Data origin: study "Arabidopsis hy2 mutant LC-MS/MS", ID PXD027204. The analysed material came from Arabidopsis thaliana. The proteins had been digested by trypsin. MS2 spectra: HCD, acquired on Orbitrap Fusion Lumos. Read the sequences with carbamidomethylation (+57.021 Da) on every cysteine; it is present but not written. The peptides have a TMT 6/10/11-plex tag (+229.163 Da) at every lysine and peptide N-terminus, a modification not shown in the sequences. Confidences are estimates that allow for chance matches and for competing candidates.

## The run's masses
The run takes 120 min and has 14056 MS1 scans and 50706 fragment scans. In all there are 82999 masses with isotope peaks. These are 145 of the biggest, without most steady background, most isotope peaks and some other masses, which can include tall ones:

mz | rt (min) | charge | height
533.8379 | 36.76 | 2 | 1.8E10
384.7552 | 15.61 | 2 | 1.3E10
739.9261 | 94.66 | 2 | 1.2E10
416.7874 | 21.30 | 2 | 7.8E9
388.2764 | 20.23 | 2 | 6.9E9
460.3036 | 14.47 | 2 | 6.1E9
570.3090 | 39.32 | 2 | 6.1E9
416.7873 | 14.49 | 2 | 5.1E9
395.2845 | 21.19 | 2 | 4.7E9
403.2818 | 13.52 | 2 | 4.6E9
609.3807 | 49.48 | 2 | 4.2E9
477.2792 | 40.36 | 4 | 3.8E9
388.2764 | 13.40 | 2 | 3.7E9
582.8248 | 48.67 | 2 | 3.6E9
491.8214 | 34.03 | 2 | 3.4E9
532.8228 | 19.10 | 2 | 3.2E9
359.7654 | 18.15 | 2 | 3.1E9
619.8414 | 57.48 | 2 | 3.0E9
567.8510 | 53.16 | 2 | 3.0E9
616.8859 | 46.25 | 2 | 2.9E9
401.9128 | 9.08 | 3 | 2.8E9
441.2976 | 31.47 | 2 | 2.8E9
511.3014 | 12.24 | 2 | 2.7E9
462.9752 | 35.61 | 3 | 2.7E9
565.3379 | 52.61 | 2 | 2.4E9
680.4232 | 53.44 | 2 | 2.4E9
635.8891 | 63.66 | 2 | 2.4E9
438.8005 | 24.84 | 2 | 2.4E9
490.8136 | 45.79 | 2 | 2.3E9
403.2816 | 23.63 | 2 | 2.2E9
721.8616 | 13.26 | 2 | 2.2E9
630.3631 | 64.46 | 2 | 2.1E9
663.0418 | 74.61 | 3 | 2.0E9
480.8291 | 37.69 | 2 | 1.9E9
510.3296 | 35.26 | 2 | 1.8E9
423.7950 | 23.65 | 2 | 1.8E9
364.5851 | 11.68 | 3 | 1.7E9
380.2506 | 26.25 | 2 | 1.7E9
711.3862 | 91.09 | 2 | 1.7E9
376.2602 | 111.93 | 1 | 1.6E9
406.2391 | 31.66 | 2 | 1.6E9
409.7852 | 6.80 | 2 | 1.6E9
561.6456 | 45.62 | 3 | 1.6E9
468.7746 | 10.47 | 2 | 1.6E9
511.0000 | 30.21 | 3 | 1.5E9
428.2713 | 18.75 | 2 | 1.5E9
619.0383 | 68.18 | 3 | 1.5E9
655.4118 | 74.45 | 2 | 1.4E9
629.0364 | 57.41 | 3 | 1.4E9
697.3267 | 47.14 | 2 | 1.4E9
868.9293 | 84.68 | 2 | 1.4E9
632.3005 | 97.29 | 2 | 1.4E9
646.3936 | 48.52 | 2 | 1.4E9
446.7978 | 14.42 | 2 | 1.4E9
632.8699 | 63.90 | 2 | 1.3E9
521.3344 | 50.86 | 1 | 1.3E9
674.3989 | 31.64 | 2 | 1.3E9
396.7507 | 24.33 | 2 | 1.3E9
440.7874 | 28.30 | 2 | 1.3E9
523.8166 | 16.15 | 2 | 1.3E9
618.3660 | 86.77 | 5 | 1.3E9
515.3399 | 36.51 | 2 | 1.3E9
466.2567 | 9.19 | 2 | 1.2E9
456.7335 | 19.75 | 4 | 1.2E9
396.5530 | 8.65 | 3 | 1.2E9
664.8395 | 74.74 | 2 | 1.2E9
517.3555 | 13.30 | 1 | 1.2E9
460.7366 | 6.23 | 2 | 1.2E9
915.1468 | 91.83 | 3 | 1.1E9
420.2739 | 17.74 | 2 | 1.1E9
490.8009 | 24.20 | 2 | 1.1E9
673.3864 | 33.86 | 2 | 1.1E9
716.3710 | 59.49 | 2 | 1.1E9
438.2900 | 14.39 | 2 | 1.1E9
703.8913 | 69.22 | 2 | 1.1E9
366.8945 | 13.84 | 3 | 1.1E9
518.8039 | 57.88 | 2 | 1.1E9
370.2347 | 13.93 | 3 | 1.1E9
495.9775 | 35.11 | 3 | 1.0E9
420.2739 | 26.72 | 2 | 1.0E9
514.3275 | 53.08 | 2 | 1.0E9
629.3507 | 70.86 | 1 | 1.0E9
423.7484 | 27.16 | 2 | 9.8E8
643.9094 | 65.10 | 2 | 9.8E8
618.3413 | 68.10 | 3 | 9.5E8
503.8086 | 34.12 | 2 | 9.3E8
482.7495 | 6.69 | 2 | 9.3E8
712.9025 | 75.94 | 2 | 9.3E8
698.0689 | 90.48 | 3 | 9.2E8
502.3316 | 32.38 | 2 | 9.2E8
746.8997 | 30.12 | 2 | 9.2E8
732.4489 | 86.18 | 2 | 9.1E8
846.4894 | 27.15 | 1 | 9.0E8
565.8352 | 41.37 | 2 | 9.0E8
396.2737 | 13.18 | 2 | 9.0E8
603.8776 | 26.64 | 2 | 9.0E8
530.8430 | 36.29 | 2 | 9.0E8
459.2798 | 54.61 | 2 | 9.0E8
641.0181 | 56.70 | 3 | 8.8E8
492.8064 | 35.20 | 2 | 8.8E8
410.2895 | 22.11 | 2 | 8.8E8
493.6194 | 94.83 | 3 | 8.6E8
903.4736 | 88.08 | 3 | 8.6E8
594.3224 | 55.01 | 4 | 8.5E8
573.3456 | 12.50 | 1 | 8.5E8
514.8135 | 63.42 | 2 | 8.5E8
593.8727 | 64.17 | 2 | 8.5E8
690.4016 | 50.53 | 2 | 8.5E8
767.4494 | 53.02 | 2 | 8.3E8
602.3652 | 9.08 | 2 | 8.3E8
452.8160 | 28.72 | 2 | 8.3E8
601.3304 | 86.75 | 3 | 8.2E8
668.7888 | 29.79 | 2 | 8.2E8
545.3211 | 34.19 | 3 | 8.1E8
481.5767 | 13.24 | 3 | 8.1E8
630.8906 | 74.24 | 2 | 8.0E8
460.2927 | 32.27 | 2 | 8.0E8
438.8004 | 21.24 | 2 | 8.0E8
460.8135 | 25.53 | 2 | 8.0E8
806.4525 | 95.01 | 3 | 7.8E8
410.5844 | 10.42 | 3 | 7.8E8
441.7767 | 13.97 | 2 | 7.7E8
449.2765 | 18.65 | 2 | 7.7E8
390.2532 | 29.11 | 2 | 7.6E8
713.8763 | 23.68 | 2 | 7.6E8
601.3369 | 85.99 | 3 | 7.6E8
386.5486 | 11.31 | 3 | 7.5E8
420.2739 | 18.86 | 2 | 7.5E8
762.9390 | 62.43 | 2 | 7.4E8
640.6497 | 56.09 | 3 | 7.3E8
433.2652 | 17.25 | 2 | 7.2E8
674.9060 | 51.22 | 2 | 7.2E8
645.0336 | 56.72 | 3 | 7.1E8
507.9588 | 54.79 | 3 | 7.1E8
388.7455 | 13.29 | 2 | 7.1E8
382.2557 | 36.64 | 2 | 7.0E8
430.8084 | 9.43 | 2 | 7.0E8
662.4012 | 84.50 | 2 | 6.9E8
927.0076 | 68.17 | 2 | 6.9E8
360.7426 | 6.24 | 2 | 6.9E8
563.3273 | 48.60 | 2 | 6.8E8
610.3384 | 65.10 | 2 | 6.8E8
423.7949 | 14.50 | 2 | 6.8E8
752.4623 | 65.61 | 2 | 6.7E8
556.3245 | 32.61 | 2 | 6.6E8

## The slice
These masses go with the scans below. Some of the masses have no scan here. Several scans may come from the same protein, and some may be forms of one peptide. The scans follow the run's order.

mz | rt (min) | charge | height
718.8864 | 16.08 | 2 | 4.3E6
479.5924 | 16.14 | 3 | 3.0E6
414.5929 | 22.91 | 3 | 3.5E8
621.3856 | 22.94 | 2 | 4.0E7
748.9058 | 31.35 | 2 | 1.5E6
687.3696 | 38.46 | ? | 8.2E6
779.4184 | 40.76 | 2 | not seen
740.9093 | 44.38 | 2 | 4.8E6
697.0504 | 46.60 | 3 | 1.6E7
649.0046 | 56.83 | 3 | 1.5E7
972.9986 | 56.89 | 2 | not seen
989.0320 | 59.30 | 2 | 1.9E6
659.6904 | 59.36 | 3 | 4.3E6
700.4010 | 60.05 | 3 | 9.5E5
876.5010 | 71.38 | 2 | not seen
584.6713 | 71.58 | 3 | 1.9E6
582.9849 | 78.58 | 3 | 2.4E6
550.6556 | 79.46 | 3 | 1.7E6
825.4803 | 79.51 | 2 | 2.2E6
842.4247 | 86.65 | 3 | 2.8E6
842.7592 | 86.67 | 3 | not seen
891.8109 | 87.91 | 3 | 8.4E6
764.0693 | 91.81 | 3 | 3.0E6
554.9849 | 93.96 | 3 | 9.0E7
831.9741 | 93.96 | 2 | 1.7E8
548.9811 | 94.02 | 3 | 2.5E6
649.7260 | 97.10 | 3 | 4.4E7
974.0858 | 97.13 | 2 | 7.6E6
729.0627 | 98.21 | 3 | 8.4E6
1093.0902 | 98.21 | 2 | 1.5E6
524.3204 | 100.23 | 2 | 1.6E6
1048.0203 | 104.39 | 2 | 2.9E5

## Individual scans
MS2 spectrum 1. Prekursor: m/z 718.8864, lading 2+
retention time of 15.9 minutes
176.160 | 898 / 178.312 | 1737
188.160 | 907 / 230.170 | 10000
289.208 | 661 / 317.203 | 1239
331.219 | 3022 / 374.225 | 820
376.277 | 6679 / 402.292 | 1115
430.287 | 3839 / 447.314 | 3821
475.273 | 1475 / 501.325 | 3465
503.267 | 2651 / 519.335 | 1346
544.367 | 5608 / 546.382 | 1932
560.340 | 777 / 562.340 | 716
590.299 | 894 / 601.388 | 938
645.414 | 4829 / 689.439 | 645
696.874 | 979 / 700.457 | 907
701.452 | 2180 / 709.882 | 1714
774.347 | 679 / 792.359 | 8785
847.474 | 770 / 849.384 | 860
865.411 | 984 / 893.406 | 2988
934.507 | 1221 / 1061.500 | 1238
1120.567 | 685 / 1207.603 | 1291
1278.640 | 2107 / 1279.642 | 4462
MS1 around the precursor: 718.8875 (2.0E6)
Top hit: SGESSDTPAK
Confidence: 99%
Explained peaks:
230.170 tag ion
792.359 b6
376.277 y1
544.367 y3
645.414 y4
430.287 y2-NH3
447.314 y2
893.406 b7
503.267 b3
709.882 precursor-H2O^2+
475.273 a3
317.203 b1
1061.500 b9
934.507 y7
865.411 a7
590.299 b4
374.225 b2
847.474 y6
1120.567 y9
774.347 b6-H2O
289.208 a1

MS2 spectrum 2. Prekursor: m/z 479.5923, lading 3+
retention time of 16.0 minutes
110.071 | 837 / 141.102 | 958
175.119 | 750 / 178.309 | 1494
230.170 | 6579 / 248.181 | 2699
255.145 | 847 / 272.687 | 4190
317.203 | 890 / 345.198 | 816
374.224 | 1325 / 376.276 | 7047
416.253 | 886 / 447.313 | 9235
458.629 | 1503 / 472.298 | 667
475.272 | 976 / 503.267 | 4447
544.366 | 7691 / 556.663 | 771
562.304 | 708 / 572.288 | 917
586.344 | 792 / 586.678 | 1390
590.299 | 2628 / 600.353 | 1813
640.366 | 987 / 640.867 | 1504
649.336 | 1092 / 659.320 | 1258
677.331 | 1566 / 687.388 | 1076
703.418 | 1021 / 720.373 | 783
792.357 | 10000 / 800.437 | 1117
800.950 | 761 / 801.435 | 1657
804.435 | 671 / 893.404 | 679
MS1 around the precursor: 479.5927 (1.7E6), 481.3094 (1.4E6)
Same neutral mass as scan 1, at another charge and at about the same time. Recurring here: scan 1's b2, b3, b4, b6, b7, y1, y2 and y3.
Top hit: SGESSDTPAK
Confidence: 99%
Explained peaks:
792.357 b6
447.313 y2
544.366 y3
376.276 y1
230.170 tag ion
503.267 b3
272.687 y3^2+
590.299 b4
677.331 b5
374.224 b2
659.320 b5-H2O
649.336 a5
475.272 a3
572.288 b4-H2O
317.203 b1
562.304 a4
893.404 b7

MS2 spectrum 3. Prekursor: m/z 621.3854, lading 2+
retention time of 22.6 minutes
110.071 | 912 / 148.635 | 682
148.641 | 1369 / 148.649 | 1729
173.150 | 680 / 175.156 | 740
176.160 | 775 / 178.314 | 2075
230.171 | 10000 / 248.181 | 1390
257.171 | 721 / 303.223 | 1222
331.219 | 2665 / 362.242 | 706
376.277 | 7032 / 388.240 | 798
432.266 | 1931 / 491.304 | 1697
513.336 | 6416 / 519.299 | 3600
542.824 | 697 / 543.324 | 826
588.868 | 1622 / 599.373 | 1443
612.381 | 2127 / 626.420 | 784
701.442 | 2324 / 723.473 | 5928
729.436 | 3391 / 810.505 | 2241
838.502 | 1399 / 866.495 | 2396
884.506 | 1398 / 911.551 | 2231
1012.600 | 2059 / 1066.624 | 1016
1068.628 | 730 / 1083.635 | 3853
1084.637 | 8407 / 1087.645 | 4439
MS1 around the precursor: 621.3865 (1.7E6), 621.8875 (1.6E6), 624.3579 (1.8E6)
Top hit: TTSPIHK
Confidence: 99%
Explained peaks:
230.171 tag ion
376.277 y1
513.336 y2
723.473 y4
519.299 b3
729.436 b5
331.219 b1
866.495 b6
701.442 a5
810.505 y5
911.551 y6
612.381 precursor-H2O^2+
432.266 b2
491.304 a3
838.502 a6
303.223 a1
110.071 imm. H
626.420 y3
362.242 y4^2+

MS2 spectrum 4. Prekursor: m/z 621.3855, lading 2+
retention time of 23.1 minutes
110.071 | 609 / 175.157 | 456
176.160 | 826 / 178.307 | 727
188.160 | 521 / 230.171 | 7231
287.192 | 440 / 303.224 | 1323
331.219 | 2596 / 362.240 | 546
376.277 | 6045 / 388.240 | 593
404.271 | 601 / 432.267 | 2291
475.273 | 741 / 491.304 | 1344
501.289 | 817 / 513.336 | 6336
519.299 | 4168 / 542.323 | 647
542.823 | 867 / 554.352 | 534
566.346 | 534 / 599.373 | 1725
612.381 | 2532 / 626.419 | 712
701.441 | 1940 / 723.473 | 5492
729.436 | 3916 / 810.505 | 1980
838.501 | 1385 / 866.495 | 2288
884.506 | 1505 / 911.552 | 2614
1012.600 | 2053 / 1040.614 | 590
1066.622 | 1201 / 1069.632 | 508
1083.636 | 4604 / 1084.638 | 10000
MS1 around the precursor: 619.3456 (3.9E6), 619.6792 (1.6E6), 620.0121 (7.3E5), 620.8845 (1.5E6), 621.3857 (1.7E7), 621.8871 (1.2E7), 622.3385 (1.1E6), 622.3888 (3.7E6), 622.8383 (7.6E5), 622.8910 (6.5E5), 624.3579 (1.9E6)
The same precursor as scan 3. Shared peaks include that scan's b6, y1, y2, y3, y4, y4^2+, y5 and y6.
Top hit: TTSPIHK
Confidence: 99%
Explained peaks:
230.171 tag ion
513.336 y2
376.277 y1
723.473 y4
519.299 b3
729.436 b5
911.552 y6
331.219 b1
612.381 precursor-H2O^2+
432.267 b2
866.495 b6
810.505 y5
701.441 a5
838.501 a6
491.304 a3
303.224 a1
501.289 b3-H2O
626.419 y3
110.071 imm. H
404.271 a2
362.240 y4^2+

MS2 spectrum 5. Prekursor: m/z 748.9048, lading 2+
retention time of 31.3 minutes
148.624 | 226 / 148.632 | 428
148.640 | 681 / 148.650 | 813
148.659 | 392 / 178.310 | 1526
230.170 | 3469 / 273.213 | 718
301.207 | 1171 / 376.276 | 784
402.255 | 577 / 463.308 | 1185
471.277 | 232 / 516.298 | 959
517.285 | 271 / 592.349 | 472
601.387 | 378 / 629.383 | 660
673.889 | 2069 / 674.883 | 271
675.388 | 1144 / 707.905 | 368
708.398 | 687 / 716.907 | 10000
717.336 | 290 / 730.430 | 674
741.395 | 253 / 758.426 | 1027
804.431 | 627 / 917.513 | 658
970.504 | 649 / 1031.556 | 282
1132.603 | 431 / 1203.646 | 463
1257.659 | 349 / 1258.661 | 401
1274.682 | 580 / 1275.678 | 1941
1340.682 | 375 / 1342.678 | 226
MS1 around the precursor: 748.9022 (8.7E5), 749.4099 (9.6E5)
Top hit: ATNLEM(ox)ESK
Confidence: 99%
Explained peaks:
716.907 precursor-CH4SO^2+
230.170 tag ion
463.308 y2
301.207 b1
675.388 y4-CH4SO
758.426 b5
516.298 b3
376.276 y1
273.213 a1
730.430 a5
629.383 b4
917.513 y6-CH4SO
970.504 b7-CH4SO
804.431 y5-CH4SO
402.255 b2
592.349 y3
1132.603 y8-CH4SO
601.387 a4
1031.556 y7-CH4SO
741.395 b5-NH3

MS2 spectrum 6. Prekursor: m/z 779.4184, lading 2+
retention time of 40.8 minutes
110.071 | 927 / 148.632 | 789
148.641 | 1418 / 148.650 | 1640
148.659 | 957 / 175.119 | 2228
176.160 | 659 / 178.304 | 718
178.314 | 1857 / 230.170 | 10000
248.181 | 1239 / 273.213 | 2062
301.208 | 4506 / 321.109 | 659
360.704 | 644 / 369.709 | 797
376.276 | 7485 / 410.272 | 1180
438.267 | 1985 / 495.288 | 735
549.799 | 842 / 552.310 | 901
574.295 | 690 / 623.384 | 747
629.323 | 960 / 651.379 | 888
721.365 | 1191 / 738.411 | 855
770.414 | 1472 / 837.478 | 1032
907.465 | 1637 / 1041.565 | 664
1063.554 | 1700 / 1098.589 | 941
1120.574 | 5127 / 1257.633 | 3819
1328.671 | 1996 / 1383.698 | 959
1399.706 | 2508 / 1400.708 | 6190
Top hit: AHGGVSVFGGVGER
Confidence: 99%
Explained peaks:
230.170 tag ion
1120.574 y12
301.208 b1
1257.633 y13
175.119 y1
273.213 a1
438.267 b2
1063.554 y11
907.465 y9
770.414 precursor-H2O^2+
721.365 y7
410.272 a2
837.478 b7
629.323 y13^2+
1098.589 b10
110.071 imm. H
552.310 b4
651.379 b5
738.411 b6
549.799 b10^2+
623.384 a5
495.288 b3
574.295 y6
1041.565 b9

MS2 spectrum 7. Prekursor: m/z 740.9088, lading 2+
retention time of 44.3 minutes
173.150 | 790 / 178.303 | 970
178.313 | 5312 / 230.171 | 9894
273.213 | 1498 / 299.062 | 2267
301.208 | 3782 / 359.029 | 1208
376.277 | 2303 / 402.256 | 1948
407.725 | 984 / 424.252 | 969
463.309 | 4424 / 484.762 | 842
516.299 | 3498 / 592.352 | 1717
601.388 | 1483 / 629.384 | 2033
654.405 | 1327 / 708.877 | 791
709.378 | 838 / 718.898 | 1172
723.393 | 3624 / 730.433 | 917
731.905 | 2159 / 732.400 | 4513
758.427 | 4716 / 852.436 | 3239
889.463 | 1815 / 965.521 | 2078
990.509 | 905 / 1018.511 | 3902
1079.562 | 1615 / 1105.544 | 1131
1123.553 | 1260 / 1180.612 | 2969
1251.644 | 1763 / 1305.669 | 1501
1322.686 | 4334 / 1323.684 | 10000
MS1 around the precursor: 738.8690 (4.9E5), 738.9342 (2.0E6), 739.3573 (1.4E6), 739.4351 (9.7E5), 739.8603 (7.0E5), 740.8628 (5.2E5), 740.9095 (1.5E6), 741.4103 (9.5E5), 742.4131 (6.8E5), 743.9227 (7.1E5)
Against scan 5, the neutral mass is about 15.99 Da lighter. The peaks in common include that scan's b1, b2, b3, b4, b5, y1, y2 and y3.
Top hit: ATNLEMESK
Confidence: 99%
Explained peaks:
230.171 tag ion
758.427 b5
732.400 precursor-NH3^2+
463.309 y2
1018.511 b7
301.208 b1
723.393 y4
516.299 b3
852.436 y5
1180.612 y8
376.277 y1
731.905 precursor-H2O^2+
965.521 y6
629.384 b4
402.256 b2
889.463 b6
592.352 y3
1079.562 y7
273.213 a1
601.388 a4
1105.544 b8
730.433 a5
990.509 a7

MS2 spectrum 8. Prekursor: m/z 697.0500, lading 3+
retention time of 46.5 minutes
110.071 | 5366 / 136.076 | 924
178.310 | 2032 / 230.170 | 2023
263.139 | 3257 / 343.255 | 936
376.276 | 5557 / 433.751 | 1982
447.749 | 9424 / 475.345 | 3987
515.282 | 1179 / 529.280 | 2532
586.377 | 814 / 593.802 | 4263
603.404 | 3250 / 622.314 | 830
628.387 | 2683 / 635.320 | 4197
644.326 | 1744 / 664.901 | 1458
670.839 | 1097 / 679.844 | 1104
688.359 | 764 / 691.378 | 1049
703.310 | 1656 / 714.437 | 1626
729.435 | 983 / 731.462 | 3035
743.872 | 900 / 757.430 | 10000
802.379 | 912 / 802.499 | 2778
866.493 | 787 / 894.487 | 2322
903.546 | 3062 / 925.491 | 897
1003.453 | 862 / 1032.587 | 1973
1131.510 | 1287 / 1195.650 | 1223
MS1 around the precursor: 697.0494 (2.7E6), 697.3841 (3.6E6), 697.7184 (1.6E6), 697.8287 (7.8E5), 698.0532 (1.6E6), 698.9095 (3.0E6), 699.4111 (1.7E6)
Top hit: IVGEEHYETAQQVK
Confidence: 99%
Explained peaks:
757.430 b5
447.749 b6^2+
376.276 y1
110.071 imm. H
593.802 b8^2+
635.320 b9-H2O^2+
475.345 y2
603.404 y3
903.546 y6
731.462 y4
802.499 y5
628.387 b4
529.280 b7^2+
894.487 b6
230.170 tag ion
1032.587 y7
644.326 b9^2+
714.437 y4-NH3
1195.650 y8
679.844 b10^2+
670.839 b10-H2O^2+
691.378 precursor-NH3^3+
729.435 a5
343.255 b1
136.076 imm. Y
743.872 b11^2+
586.377 y3-NH3
866.493 a6

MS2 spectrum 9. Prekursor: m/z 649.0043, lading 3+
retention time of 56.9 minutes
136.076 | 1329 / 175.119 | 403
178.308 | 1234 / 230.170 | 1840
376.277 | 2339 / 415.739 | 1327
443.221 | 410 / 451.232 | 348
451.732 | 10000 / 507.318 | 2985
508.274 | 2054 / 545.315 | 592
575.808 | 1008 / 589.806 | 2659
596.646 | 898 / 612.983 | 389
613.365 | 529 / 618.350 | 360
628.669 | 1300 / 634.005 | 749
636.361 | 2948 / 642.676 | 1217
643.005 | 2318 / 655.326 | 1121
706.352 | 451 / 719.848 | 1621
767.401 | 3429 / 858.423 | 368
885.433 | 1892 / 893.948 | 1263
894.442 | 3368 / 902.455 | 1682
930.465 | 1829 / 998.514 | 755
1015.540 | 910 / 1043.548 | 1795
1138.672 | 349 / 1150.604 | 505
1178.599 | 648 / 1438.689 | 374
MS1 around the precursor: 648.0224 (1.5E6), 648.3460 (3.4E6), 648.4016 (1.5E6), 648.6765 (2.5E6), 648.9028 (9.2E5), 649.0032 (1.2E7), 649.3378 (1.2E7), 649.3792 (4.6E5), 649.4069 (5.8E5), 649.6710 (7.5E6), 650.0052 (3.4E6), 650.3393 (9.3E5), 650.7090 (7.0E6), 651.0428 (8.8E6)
Top hit: TREGNDLYMEMK
Confidence: 99%
Explained peaks:
451.732 b6^2+
767.401 y4
507.318 y2
636.361 y3
589.806 b8^2+
376.277 y1
643.005 precursor-H2O^3+
508.274 b7^2+
885.433 b6-NH3
230.170 tag ion
930.465 y5
1043.548 y6
902.455 b6
719.848 b10^2+
136.076 imm. Y
655.326 b9^2+
1015.540 b7
998.514 b7-NH3
1178.599 b8
1150.604 a8
443.221 b6-NH3^2+
1438.689 b10
618.350 y3-H2O

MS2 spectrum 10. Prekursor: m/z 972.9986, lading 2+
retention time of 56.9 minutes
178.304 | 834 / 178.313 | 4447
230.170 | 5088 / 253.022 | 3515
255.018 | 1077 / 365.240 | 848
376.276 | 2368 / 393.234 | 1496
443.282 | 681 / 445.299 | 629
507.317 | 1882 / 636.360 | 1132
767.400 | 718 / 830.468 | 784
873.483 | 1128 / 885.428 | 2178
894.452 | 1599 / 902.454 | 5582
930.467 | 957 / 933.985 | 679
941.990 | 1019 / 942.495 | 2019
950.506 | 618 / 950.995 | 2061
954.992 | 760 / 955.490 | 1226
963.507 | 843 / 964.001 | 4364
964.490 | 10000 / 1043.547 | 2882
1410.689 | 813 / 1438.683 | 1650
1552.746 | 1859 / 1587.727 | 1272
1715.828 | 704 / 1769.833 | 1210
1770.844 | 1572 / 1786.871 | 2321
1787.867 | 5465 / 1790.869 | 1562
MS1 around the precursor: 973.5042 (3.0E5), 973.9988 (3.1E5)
The same neutral mass as scan 9, in a different charge state and at about the same time. Recurring here: that scan's b6, b10, y1, y2, y3, y4, y5 and y6.
Top hit: TREGNDLYMEMK
Confidence: 99%
Explained peaks:
964.490 precursor-NH3^2+
902.454 b6
230.170 tag ion
964.001 precursor-H2O^2+
1043.547 y6
376.276 y1
885.428 b6-NH3
507.317 y2
1438.683 b10
636.360 y3
930.467 y5
1410.689 a10
767.400 y4

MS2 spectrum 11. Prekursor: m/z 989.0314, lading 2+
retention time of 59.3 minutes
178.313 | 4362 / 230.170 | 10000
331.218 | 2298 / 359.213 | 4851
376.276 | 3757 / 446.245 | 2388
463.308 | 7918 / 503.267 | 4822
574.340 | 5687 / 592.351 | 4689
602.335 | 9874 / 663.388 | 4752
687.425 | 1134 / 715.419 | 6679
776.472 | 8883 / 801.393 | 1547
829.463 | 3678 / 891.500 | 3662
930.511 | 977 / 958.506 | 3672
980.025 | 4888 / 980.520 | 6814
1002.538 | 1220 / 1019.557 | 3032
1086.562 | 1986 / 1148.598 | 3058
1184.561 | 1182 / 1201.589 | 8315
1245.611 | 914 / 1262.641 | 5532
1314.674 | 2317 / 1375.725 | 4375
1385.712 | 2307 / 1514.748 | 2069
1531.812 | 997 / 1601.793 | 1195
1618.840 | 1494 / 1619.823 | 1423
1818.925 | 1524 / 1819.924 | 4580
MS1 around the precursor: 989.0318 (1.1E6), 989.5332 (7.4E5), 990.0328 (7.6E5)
Top hit: ESGVINEQN(deam)LAESK
Confidence: 75%
Other contenders: ESGVINEQN(deam)IAESK 25%
Mass alone cannot separate the I and L versions.
Explained peaks under the best match:
230.170 tag ion
602.335 b4
776.472 y5
1201.589 b9
463.308 y2
980.520 precursor-NH3^2+
715.419 b5
574.340 y3-H2O
1262.641 y9
980.025 precursor-H2O^2+
359.213 b1
503.267 b3
663.388 y4
592.351 y3
1375.725 y10
376.276 y1
829.463 b6
958.506 b7
891.500 y6
1148.598 y8
1019.557 y7
446.245 b2
1314.674 b10
1385.712 b11
331.218 a1
1514.748 b12
1086.562 b8
1618.840 y13
1002.538 y7-NH3
1601.793 b13
1184.561 b9-NH3
687.425 a5
1531.812 y12
930.511 a7
1245.611 y9-NH3

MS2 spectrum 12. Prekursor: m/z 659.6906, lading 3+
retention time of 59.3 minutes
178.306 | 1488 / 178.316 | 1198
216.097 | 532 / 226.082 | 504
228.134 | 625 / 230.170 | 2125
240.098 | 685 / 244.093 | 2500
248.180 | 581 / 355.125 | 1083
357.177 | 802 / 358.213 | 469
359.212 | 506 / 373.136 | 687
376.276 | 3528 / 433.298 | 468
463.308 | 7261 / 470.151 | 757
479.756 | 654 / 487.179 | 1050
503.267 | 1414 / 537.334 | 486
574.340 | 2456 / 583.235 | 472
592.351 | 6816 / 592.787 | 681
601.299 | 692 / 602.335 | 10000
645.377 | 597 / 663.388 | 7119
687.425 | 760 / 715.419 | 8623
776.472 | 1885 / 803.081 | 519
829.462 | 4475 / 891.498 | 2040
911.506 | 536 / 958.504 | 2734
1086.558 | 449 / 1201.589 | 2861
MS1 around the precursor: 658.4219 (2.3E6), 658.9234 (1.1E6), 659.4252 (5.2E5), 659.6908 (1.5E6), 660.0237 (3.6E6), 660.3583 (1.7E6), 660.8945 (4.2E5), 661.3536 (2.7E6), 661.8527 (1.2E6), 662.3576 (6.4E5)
Top hit: ESGVINEQN(deam)LAESK
Confidence: 75%
Other contenders: ESGVINEQN(deam)IAESK 25%
Mass alone cannot separate the I and L versions.
Explained peaks under the best match:
602.335 b4
715.419 b5
463.308 y2
663.388 y4
592.351 y3
829.462 b6
376.276 y1
1201.589 b9
958.504 b7
244.093 internal NE
574.340 y3-H2O
230.170 tag ion
891.498 y6
776.472 y5
503.267 b3
355.125 internal EQN(deam)-H2O
487.179 internal NEQN(deam)
357.177 internal INE
687.425 a5
373.136 internal EQN(deam)
228.134 internal IN
645.377 y4-H2O
216.097 internal NE-CO
359.212 b1
226.082 internal NE-H2O
1086.558 b8

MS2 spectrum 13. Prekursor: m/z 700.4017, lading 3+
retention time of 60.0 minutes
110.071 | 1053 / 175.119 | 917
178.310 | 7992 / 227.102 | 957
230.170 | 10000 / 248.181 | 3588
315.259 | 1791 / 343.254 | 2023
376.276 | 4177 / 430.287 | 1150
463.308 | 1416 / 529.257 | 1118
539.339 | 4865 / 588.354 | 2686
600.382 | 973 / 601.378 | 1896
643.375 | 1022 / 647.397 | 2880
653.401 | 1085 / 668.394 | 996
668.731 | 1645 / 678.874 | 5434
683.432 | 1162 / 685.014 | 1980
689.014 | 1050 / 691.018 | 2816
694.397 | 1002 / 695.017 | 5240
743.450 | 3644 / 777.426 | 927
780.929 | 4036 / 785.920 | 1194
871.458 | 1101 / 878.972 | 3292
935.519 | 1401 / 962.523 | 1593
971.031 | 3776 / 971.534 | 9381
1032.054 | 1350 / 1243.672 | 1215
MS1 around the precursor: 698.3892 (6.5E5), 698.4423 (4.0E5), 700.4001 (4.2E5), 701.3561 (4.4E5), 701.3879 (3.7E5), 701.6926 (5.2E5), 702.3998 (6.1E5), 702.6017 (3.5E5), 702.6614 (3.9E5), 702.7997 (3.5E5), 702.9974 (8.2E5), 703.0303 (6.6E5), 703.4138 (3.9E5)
Top hit: ISVVDKESEDYK
Confidence: 99%
Explained peaks:
230.170 tag ion
678.874 y7^2+
539.339 y2
376.276 y1
780.929 b10^2+
743.450 b5
878.972 y11^2+
343.254 b1
315.259 a1
785.920 y9^2+
430.287 b2
694.397 precursor-H2O^3+

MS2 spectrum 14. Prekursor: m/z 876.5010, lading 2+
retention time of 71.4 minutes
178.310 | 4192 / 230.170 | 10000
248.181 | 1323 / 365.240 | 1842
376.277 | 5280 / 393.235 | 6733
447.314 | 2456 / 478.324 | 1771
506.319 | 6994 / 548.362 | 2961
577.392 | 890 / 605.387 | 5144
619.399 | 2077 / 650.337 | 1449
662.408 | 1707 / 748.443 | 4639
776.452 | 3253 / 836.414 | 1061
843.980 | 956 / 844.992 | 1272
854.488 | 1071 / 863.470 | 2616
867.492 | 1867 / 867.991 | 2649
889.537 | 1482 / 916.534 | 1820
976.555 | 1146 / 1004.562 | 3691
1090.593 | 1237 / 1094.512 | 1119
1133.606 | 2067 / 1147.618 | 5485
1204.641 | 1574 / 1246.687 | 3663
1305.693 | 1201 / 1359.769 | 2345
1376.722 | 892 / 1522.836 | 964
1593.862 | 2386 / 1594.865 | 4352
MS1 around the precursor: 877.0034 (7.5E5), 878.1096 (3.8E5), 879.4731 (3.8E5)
Top hit: YLVGNIDEATAK
Confidence: 99%
Explained peaks:
230.170 tag ion
506.319 b2
393.235 b1
1147.618 y9
376.277 y1
605.387 b3
748.443 y5
1004.562 b7
1246.687 y10
776.452 b5
548.362 y3
867.991 precursor-NH3^2+
863.470 y6
447.314 y2
1359.769 y11
619.399 y4
1133.606 b8
867.492 precursor-H2O^2+
365.240 a1
478.324 a2
662.408 b4
1204.641 b9
889.537 b6
1090.593 y8
1305.693 b10
976.555 y7
1376.722 b11
577.392 a3

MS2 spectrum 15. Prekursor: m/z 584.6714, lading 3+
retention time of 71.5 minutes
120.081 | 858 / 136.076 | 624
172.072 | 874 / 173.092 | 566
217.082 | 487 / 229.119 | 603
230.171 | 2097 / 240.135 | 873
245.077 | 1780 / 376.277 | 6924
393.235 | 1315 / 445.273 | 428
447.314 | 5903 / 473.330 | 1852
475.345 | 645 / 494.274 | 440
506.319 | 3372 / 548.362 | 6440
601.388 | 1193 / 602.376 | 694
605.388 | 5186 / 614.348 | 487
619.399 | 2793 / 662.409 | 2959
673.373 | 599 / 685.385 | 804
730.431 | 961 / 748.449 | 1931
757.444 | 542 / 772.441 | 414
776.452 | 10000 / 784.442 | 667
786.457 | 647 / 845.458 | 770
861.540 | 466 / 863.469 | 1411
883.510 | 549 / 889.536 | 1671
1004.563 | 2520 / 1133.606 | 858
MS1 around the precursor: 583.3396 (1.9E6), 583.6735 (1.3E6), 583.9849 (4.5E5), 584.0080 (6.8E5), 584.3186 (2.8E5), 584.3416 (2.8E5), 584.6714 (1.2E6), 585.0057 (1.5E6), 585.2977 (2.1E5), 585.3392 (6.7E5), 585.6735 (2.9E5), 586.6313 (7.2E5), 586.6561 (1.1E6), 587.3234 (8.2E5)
Same neutral mass as scan 14, in a different charge state and at about the same time. The peaks in common include that scan's b7, b8, y1, y2, y3, y4, y5 and y6.
Top hit: YLVGNIDEATAK
Confidence: 99%
Explained peaks:
776.452 b5
376.277 y1
548.362 y3
447.314 y2
605.388 b3
506.319 b2
662.409 b4
619.399 y4
1004.563 b7
230.171 tag ion
748.449 y5
245.077 internal DE
889.536 b6
863.469 y6
393.235 b1
601.388 y4-H2O
730.431 y5-H2O
172.072 internal GN
1133.606 b8
845.458 y6-H2O
602.376 y4-NH3
136.076 imm. Y
229.119 internal ID
173.092 internal AT
217.082 internal DE-CO
861.540 a6

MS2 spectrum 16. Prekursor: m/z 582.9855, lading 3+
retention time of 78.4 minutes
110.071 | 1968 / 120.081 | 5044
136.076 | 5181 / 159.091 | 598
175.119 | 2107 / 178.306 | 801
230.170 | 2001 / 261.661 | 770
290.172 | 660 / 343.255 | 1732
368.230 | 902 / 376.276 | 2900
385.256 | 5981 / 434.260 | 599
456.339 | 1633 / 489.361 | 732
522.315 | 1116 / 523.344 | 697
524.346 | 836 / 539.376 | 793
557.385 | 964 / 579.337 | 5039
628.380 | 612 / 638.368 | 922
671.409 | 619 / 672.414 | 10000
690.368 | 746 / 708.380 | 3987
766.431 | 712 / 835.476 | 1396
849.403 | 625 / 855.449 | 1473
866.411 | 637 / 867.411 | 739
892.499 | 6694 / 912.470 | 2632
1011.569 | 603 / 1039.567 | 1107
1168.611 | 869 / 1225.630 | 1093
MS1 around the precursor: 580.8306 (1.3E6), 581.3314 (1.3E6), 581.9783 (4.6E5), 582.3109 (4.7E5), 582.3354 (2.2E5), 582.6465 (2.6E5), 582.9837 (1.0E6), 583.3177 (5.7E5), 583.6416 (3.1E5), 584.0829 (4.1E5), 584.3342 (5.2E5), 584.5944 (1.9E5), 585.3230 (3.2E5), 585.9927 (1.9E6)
Top hit: ILTDYGFEGHPLR
Confidence: 99%
Explained peaks:
672.414 b4
892.499 b6
385.256 y3
136.076 imm. Y
120.081 imm. F
579.337 y5
708.380 y6
912.470 y8
175.119 y1
230.170 tag ion
110.071 imm. H
343.255 b1
456.339 b2
855.449 y7
835.476 b5
522.315 y4
1039.567 b7
1225.630 b9
557.385 b3
368.230 y3-NH3
1168.611 b8
539.376 b3-H2O
261.661 y4^2+
690.368 y6-H2O
290.172 y5^2+
1011.569 a7

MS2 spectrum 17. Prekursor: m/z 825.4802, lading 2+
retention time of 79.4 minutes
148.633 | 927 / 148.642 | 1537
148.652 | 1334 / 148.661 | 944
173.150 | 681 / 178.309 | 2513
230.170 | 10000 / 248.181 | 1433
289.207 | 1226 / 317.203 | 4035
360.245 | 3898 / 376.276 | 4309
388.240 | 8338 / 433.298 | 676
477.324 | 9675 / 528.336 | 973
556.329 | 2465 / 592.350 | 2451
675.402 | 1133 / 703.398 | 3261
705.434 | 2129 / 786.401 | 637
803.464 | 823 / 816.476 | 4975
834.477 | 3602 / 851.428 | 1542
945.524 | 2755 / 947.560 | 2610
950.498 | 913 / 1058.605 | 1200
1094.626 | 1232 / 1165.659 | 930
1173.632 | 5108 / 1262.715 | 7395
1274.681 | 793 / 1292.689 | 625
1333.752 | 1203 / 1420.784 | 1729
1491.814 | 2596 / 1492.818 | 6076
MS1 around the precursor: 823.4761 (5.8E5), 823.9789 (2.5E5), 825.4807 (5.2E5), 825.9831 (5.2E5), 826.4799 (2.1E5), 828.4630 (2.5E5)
Top hit: SAPAFIELDTK
Confidence: 99%
Explained peaks:
230.170 tag ion
477.324 y2
388.240 b2
1262.715 y9
1173.632 b9
816.476 b6
376.276 y1
317.203 b1
360.245 a2
834.477 y5
703.398 b5
945.524 b7
947.560 y6
556.329 b4
592.350 y3
705.434 y4
1094.626 y7
289.207 a1
1333.752 y10
1058.605 b8
675.402 a5
528.336 a4
1165.659 y8
1274.681 b10

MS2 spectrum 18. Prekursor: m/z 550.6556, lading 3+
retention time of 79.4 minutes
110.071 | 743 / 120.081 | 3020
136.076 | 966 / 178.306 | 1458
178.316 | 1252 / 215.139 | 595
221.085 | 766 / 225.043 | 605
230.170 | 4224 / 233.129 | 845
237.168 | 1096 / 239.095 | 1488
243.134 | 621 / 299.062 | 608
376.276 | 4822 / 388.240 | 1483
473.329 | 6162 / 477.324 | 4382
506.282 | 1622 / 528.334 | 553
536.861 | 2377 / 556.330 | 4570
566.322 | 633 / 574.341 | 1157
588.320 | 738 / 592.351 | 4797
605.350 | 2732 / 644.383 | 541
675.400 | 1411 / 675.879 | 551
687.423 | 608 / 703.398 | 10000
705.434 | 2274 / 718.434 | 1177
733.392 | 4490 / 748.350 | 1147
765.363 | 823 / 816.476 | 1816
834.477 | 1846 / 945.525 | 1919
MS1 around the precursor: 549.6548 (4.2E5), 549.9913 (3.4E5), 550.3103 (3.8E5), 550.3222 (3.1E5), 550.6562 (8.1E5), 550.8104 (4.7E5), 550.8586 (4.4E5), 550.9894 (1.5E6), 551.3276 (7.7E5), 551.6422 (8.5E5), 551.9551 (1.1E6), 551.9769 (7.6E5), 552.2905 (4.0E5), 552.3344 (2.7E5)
The same neutral mass as scan 17, at another charge and at about the same time. The peaks in common include scan 17's b5, b6, b7, y1, y2, y3, y4 and y5.
Top hit: SAPAFIELDTK
Confidence: 99%
Explained peaks:
703.398 b5
376.276 y1
592.351 y3
556.330 b4
477.324 y2
230.170 tag ion
120.081 imm. F
705.434 y4
945.525 b7
834.477 y5
816.476 b6
388.240 b2
675.400 a5
574.341 y3-H2O
243.134 internal IE
687.423 y4-H2O
215.139 internal IE-CO
528.334 a4

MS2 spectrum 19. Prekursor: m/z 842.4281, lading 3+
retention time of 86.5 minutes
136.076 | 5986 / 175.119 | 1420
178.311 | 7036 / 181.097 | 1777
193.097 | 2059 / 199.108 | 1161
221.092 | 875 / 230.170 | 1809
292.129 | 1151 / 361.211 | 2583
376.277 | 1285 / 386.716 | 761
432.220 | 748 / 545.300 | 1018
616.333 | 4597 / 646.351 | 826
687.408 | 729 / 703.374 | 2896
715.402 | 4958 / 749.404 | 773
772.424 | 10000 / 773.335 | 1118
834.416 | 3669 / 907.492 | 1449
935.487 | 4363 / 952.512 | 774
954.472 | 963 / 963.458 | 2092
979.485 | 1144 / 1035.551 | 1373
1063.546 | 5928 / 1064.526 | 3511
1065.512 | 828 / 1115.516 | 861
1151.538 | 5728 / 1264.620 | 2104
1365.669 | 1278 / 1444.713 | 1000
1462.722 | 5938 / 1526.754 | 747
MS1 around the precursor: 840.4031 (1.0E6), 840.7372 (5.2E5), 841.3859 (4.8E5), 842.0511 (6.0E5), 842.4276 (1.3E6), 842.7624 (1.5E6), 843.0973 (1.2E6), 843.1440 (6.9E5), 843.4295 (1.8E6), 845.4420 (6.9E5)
Top hit: MPSAVGYQPTLSTEMGTLQER
Confidence: 99%
Explained peaks:
772.424 b6
136.076 imm. Y
1462.722 y13
1063.546 b8
1151.538 y10
715.402 b5
616.333 b4
935.487 b7
834.416 y7
703.374 y6
361.211 b1
1264.620 y11
963.458 y8
193.097 internal GY-CO
230.170 tag ion
181.097 internal PT-H2O
907.492 a7
175.119 y1
1035.551 a8
1365.669 y12
199.108 internal PT
292.129 internal YQ
545.300 b3
221.092 internal GY
646.351 y5
432.220 y3
687.408 a5

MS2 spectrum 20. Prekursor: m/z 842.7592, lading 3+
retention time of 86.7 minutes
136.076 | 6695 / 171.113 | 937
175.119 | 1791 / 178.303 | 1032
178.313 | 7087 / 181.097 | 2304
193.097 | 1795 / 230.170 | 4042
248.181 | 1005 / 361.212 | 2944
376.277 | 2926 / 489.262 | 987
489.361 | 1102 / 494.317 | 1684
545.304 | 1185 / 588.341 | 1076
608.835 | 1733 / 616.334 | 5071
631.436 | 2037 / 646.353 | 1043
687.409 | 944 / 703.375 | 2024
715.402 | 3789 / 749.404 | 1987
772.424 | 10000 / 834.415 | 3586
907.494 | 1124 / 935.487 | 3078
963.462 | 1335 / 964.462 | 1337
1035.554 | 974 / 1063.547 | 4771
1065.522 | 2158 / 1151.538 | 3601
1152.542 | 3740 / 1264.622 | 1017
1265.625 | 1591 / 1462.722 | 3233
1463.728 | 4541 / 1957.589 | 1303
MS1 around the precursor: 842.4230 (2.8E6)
Top hit: MPSAVGYQPTLSTEMGTLQER with an M+1 precursor
Confidence: 99%
Explained peaks:
772.424 b6
136.076 imm. Y
616.334 b4
1063.547 b8
1463.728 y13 isotope
230.170 tag ion
715.402 b5
1152.542 y10 isotope
1151.538 y10
834.415 y7
1462.722 y13
935.487 b7
361.212 b1
703.375 y6
175.119 y1
1265.625 y11 isotope
964.462 y8 isotope
963.462 y8
907.494 a7
588.341 a4
646.353 y5
1264.622 y11
1035.554 a8
687.409 a5
171.113 internal AV

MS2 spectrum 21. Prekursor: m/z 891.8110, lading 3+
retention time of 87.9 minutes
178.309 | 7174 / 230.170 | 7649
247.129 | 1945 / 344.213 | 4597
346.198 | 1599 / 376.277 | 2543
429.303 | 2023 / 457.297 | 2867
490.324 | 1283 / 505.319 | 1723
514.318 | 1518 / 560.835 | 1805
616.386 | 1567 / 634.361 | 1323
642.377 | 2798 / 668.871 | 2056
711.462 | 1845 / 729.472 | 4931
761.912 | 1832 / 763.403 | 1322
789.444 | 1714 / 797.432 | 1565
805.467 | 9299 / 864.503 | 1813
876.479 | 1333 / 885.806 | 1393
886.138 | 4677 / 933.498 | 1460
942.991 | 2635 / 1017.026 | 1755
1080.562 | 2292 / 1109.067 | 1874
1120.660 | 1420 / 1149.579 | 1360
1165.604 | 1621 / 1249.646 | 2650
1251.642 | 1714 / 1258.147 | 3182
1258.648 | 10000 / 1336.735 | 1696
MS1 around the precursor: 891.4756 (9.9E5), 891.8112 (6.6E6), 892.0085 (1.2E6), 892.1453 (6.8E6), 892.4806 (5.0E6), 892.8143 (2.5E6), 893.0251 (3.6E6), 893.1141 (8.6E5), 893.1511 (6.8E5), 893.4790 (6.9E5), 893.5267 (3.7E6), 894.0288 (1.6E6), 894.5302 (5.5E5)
Top hit: NIGQFSGFAWSEKEEEK
Confidence: 99%
Explained peaks:
230.170 tag ion
886.138 precursor-NH3^3+
344.213 b1
457.297 b2
642.377 b4
942.991 y12^2+
376.277 y1
1080.562 b8
668.871 y7^2+
429.303 a2
1109.067 y15^2+
761.912 y8^2+
560.835 y5^2+
505.319 y2
789.444 b5
1336.735 y7
1165.604 y16^2+
797.432 y9^2+
514.318 b3
933.498 b7
1120.660 y5
885.806 precursor-H2O^3+
1149.579 b16^2+
876.479 b6
634.361 y3
763.403 y4

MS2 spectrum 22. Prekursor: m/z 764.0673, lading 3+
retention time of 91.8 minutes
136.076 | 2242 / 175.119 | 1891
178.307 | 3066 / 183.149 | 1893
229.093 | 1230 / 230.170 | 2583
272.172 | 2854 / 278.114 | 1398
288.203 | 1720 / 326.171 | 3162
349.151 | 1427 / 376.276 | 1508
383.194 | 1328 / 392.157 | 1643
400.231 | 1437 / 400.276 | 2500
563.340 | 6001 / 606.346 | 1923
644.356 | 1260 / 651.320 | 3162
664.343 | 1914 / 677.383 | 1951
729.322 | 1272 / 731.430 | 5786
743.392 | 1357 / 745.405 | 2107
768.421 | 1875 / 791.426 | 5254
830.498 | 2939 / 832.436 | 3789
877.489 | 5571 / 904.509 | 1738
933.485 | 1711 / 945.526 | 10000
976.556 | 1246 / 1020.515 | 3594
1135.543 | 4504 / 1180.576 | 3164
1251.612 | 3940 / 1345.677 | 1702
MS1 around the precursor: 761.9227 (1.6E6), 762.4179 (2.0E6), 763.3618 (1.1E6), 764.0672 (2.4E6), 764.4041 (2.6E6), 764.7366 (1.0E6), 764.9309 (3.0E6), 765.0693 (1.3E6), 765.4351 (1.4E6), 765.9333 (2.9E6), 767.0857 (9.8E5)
Top hit: GIYPAVDPLDSTSTMLQPR
Confidence: 90%
Explained peaks:
945.526 b7
563.340 b3
731.430 b5
1135.543 y10
832.436 y7
1020.515 y9
326.171 internal DPL
830.498 b6
272.172 y2
230.170 tag ion
400.276 b2
136.076 imm. Y
745.405 y6
664.343 y12-H2O^2+
175.119 y1
933.485 y8
1345.677 y12
400.231 y3
383.194 internal PAVD
644.356 y5

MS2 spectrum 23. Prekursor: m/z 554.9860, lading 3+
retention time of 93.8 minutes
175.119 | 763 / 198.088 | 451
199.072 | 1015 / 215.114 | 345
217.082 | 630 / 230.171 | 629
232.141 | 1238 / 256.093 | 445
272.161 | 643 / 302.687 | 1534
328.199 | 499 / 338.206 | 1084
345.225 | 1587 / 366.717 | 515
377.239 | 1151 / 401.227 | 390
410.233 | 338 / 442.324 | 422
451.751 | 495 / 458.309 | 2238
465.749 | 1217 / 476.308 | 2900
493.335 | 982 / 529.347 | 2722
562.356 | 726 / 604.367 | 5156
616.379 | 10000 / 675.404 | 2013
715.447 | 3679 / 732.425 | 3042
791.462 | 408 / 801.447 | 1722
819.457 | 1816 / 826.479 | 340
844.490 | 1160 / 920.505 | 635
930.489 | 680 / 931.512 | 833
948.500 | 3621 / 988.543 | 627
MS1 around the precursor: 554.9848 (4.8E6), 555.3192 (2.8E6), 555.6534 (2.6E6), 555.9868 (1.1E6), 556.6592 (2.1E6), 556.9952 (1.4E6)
Top hit: FVQAGSEVSALLGR
Confidence: 99%
Explained peaks:
616.379 y6
604.367 b3
715.447 y7
948.500 b7
732.425 b5
476.308 b2
529.347 y5
458.309 y4
675.404 b4
819.457 b6
801.447 b6-H2O
345.225 y3
232.141 y2
844.490 y8
377.239 b1
199.072 internal SE-H2O
175.119 y1
930.489 b7-H2O
272.161 internal SAL
920.505 a7
217.082 internal SE
230.171 tag ion
988.543 y10
328.199 y3-NH3
791.462 a6
215.114 y2-NH3
826.479 y8-H2O

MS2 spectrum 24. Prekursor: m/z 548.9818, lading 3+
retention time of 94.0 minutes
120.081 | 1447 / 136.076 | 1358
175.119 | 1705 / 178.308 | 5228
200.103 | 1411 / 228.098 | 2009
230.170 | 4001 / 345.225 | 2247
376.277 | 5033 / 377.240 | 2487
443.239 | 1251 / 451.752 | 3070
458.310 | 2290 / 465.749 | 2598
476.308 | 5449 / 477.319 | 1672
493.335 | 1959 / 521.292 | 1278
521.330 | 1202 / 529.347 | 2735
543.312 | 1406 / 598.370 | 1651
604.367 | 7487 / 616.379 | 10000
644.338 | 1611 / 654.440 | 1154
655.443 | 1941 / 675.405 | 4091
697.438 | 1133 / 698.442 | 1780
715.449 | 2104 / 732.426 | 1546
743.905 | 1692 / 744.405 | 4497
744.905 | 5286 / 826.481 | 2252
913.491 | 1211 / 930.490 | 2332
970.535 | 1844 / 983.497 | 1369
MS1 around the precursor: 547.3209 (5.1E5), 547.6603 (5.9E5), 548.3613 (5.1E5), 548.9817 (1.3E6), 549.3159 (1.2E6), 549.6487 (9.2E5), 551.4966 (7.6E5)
Top hit: FVQAGSE(-h2o)VSALLGR
Confidence: 45%
Other contenders: FVQAGS(-h2o)EVSALLGR 40%
These differ only in where the modification sits.
Explained peaks under the best match:
616.379 y6
604.367 b3
476.308 b2
675.405 b4
230.170 tag ion
529.347 y5
377.240 b1
930.490 b7
458.310 y4
826.481 y8
345.225 y3
715.449 y7
970.535 y10
175.119 y1
598.370 y6-H2O
732.426 b5
120.081 imm. F
200.103 internal QA
543.312 precursor-NH3^3+
521.292 y11^2+
697.438 y7-H2O

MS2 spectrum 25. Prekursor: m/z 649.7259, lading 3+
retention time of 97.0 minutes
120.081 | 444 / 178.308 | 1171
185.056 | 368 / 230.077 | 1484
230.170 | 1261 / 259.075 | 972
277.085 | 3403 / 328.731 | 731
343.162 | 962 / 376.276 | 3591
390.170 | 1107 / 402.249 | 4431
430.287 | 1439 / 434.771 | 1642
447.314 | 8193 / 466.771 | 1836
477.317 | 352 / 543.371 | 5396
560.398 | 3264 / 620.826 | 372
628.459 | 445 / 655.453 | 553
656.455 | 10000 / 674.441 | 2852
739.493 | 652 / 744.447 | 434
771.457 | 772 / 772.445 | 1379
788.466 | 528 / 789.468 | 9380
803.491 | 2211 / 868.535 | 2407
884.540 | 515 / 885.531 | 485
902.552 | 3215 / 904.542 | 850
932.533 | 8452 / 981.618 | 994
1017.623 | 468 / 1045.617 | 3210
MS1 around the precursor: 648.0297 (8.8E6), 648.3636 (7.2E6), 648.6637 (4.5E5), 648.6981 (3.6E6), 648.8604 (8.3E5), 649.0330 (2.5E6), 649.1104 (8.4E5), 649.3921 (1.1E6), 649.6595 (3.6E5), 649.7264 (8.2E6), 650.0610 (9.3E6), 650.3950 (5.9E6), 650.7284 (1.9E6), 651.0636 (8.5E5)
Top hit: TVLIM(ox)ELIN(deam)NIAK
Confidence: 95%
Explained peaks:
656.455 b4
789.468 y5
932.533 b6
447.314 y2
543.371 b3
376.276 y1
277.085 internal M(ox)E
560.398 y3
902.552 y6
1045.617 b7
674.441 y4
868.535 b6-CH4SO
803.491 b5
230.077 internal N(deam)N
430.287 b2
772.445 y5-NH3
230.170 tag ion
390.170 internal IM(ox)E
981.618 b7-CH4SO
259.075 internal M(ox)E-H2O
343.162 internal IN(deam)N
904.542 a6
739.493 b5-CH4SO
885.531 y6-NH3
1017.623 a7
628.459 a4

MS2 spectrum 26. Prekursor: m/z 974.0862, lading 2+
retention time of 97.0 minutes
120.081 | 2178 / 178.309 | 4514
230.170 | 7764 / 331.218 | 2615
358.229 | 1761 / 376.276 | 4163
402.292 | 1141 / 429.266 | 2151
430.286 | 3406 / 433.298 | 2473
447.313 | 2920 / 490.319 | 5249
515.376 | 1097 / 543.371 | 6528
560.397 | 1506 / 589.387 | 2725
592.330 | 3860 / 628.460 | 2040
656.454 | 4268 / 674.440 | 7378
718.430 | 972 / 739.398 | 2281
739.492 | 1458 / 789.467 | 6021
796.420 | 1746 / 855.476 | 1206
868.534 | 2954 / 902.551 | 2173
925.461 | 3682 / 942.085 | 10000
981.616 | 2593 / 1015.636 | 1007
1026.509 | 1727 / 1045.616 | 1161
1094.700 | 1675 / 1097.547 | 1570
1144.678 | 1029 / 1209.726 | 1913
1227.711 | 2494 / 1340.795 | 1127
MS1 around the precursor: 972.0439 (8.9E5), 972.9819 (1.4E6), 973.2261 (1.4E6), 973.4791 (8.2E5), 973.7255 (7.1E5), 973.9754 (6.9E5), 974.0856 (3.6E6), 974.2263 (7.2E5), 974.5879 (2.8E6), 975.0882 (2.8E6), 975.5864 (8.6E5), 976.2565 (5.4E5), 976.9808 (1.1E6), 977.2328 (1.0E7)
Same neutral mass as scan 25, in a different charge state and at about the same time. Recurring here: that scan's b4, b7, y1, y2, y3, y4, y5 and y6.
Top hit: TVLIM(ox)ELIN(deam)NIAK
Confidence: 98%
Explained peaks:
942.085 precursor-CH4SO^2+
230.170 tag ion
674.440 y4
543.371 b3
789.467 y5
656.454 b4
376.276 y1
430.286 b2
868.534 b6-CH4SO
447.313 y2
331.218 b1
981.616 b7-CH4SO
1227.711 y9-CH4SO
902.551 y6
628.460 a4
1209.726 b9-CH4SO
1094.700 b8-CH4SO
560.397 y3
739.492 b5-CH4SO
1045.616 b7
402.292 a2
1340.795 y10-CH4SO
515.376 a3
1144.678 y8
1015.636 y7

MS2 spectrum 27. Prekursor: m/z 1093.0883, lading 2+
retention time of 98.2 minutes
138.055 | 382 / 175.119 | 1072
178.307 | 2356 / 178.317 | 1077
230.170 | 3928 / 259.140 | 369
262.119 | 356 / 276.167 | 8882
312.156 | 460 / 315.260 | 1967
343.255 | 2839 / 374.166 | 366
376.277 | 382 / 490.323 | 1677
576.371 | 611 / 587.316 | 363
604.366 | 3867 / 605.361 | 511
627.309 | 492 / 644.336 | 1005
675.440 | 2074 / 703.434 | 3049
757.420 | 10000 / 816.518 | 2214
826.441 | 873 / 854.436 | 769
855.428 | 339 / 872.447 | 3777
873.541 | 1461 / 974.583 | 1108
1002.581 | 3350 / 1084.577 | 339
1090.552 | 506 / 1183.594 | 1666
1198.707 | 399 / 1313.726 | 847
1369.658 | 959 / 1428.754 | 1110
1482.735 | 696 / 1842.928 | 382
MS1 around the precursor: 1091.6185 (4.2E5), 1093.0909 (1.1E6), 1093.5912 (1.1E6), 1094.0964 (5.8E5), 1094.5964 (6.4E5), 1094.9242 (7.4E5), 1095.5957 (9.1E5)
Top hit: IFNVLGEPVDN(deam)LGPVDTR
Confidence: 99%
Explained peaks:
757.420 y7
276.167 y2
230.170 tag ion
604.366 b3
872.447 y8
1002.581 b7
703.434 b4
343.255 b1
816.518 b5
675.440 a4
315.260 a1
490.323 b2
1183.594 y11
873.541 b6
1428.754 b11
974.583 a7
175.119 y1
644.336 y6
1369.658 y13
1313.726 b10
854.436 y8-H2O
1482.735 y14
576.371 a3
627.309 y6-NH3
312.156 internal PVD
1198.707 b9
1842.928 y17
259.140 y2-NH3
374.166 y3-NH3
587.316 y5
262.119 internal FN
855.428 y8-NH3
1084.577 precursor-NH3^2+

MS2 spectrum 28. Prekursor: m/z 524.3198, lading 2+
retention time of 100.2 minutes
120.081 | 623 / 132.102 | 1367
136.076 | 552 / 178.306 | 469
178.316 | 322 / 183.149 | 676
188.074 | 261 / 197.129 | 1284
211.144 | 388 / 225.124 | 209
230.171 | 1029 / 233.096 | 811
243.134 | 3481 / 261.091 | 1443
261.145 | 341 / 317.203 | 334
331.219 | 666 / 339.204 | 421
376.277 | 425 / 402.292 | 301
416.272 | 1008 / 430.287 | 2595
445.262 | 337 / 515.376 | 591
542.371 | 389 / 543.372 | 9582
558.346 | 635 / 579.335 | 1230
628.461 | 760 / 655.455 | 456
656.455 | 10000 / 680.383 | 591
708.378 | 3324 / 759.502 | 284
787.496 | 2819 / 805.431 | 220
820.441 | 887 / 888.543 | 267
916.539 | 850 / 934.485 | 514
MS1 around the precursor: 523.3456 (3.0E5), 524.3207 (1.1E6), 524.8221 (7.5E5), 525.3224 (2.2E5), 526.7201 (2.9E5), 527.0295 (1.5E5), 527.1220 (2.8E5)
Relative to scan 25, this peptide measures about 899.53 Da lighter. The peaks in common include that scan's b2, b3 and b4.
Top hit: TVLIMEL
Confidence: 99%
Explained peaks:
656.455 b4
543.372 b3
243.134 y2-H2O
787.496 b5
430.287 b2
261.091 internal ME
132.102 y1
230.171 tag ion
916.539 b6
233.096 internal ME-CO
628.461 a4
331.219 b1
515.376 a3
261.145 y2
402.292 a2
759.502 a5
888.543 a6

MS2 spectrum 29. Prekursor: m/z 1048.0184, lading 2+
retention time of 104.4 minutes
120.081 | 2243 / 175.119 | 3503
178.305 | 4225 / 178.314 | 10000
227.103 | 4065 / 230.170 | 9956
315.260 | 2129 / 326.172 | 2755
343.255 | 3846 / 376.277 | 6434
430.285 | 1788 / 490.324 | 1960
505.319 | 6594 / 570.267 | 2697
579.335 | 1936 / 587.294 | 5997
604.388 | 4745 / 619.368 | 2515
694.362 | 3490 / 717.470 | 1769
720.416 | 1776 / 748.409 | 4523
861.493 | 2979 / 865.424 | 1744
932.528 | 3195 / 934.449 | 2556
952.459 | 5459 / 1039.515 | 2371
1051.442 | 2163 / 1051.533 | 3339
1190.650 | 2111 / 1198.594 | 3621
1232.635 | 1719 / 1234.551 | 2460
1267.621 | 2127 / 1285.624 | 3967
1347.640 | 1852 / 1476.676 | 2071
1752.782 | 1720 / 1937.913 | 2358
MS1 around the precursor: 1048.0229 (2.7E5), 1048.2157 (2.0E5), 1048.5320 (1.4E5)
Top hit: LFEEIAGNEFEPWER
Confidence: 99%
Explained peaks:
230.170 tag ion
587.294 y4
748.409 b4
343.255 b1
175.119 y1
932.528 b6
861.493 b5
570.267 y4-NH3
619.368 b3
1234.551 y10
1039.515 precursor-NH3^2+
120.081 imm. F
315.260 a1
1476.676 y12
490.324 b2
1347.640 y11
720.416 a4
1752.782 y14
1232.635 b9

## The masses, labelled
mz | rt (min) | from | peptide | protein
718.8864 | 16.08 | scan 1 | SGESSDTPAK | DEK2
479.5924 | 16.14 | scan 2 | SGESSDTPAK | DEK2
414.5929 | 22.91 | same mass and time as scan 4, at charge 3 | TTSPIHK | atpB
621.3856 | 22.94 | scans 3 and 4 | TTSPIHK | atpB
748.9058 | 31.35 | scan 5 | ATNLEM(ox)ESK | atpB
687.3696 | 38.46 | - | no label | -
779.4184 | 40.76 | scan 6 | AHGGVSVFGGVGER | atpB
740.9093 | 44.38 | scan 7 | ATNLEMESK | atpB
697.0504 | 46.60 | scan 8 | IVGEEHYETAQQVK | atpB
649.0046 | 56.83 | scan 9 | TREGNDLYMEMK | atpB
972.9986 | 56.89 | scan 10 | TREGNDLYMEMK | atpB
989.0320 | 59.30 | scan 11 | ESGVINEQN(deam)LAESK (I or L uncertain) | atpB
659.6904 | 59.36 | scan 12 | ESGVINEQN(deam)LAESK (I or L uncertain) | atpB
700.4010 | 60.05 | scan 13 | ISVVDKESEDYK | PARP3
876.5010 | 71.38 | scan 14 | YLVGNIDEATAK | atpB
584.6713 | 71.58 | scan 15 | YLVGNIDEATAK | atpB
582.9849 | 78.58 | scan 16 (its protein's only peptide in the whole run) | ILTDYGFEGHPLR | NAD9 (rests on one peptide)
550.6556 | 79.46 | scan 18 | SAPAFIELDTK | atpB
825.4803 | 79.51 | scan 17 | SAPAFIELDTK | atpB
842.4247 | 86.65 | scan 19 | MPSAVGYQPTLSTEMGTLQER | atpB
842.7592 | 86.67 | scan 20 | MPSAVGYQPTLSTEMGTLQER with an M+1 precursor | atpB
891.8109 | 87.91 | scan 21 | NIGQFSGFAWSEKEEEK | DEK2
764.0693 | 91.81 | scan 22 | GIYPAVDPLDSTSTMLQPR | atpB
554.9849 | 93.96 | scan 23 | FVQAGSEVSALLGR | atpB
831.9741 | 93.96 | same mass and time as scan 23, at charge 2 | FVQAGSEVSALLGR | atpB
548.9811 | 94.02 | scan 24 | FVQAGSE(-h2o)VSALLGR (site uncertain) | atpB
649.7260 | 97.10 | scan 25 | TVLIM(ox)ELIN(deam)NIAK | atpB
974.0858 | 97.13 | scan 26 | TVLIM(ox)ELIN(deam)NIAK | atpB
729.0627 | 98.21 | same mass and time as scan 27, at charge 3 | IFNVLGEPVDN(deam)LGPVDTR | atpB
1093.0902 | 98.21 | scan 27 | IFNVLGEPVDN(deam)LGPVDTR | atpB
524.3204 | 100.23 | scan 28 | TVLIMEL | atpB (or a close relative)
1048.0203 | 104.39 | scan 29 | LFEEIAGNEFEPWER | PARP3

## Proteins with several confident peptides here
- Scans 1, 2 and 21: 2 peptides of DEK domain-containing chromatin-associated protein 2 (DEK2, Q84JB7). These scans cover residues 174-190 and 265-274 of its 530 residues.
- Scans 3, 4, 5, 6, 7, 8, 9, 10, 11, 12, 14, 15, 17, 18, 19, 20, 22, 23, 24, 25, 26, 27 and 28: 14 peptides of ATP synthase subunit beta, chloroplastic (atpB, P19366). These scans cover residues 110-145, 179-231, 278-312, 360-392 and 475-495 of its 498 residues. 1 of the peptides could also come from a close relative.
- Scans 13 and 29: 2 peptides of Protein ADP-ribosyltransferase PARP3 (PARP3, Q9FK91). These scans cover residues 397-411 and 590-601 of its 814 residues.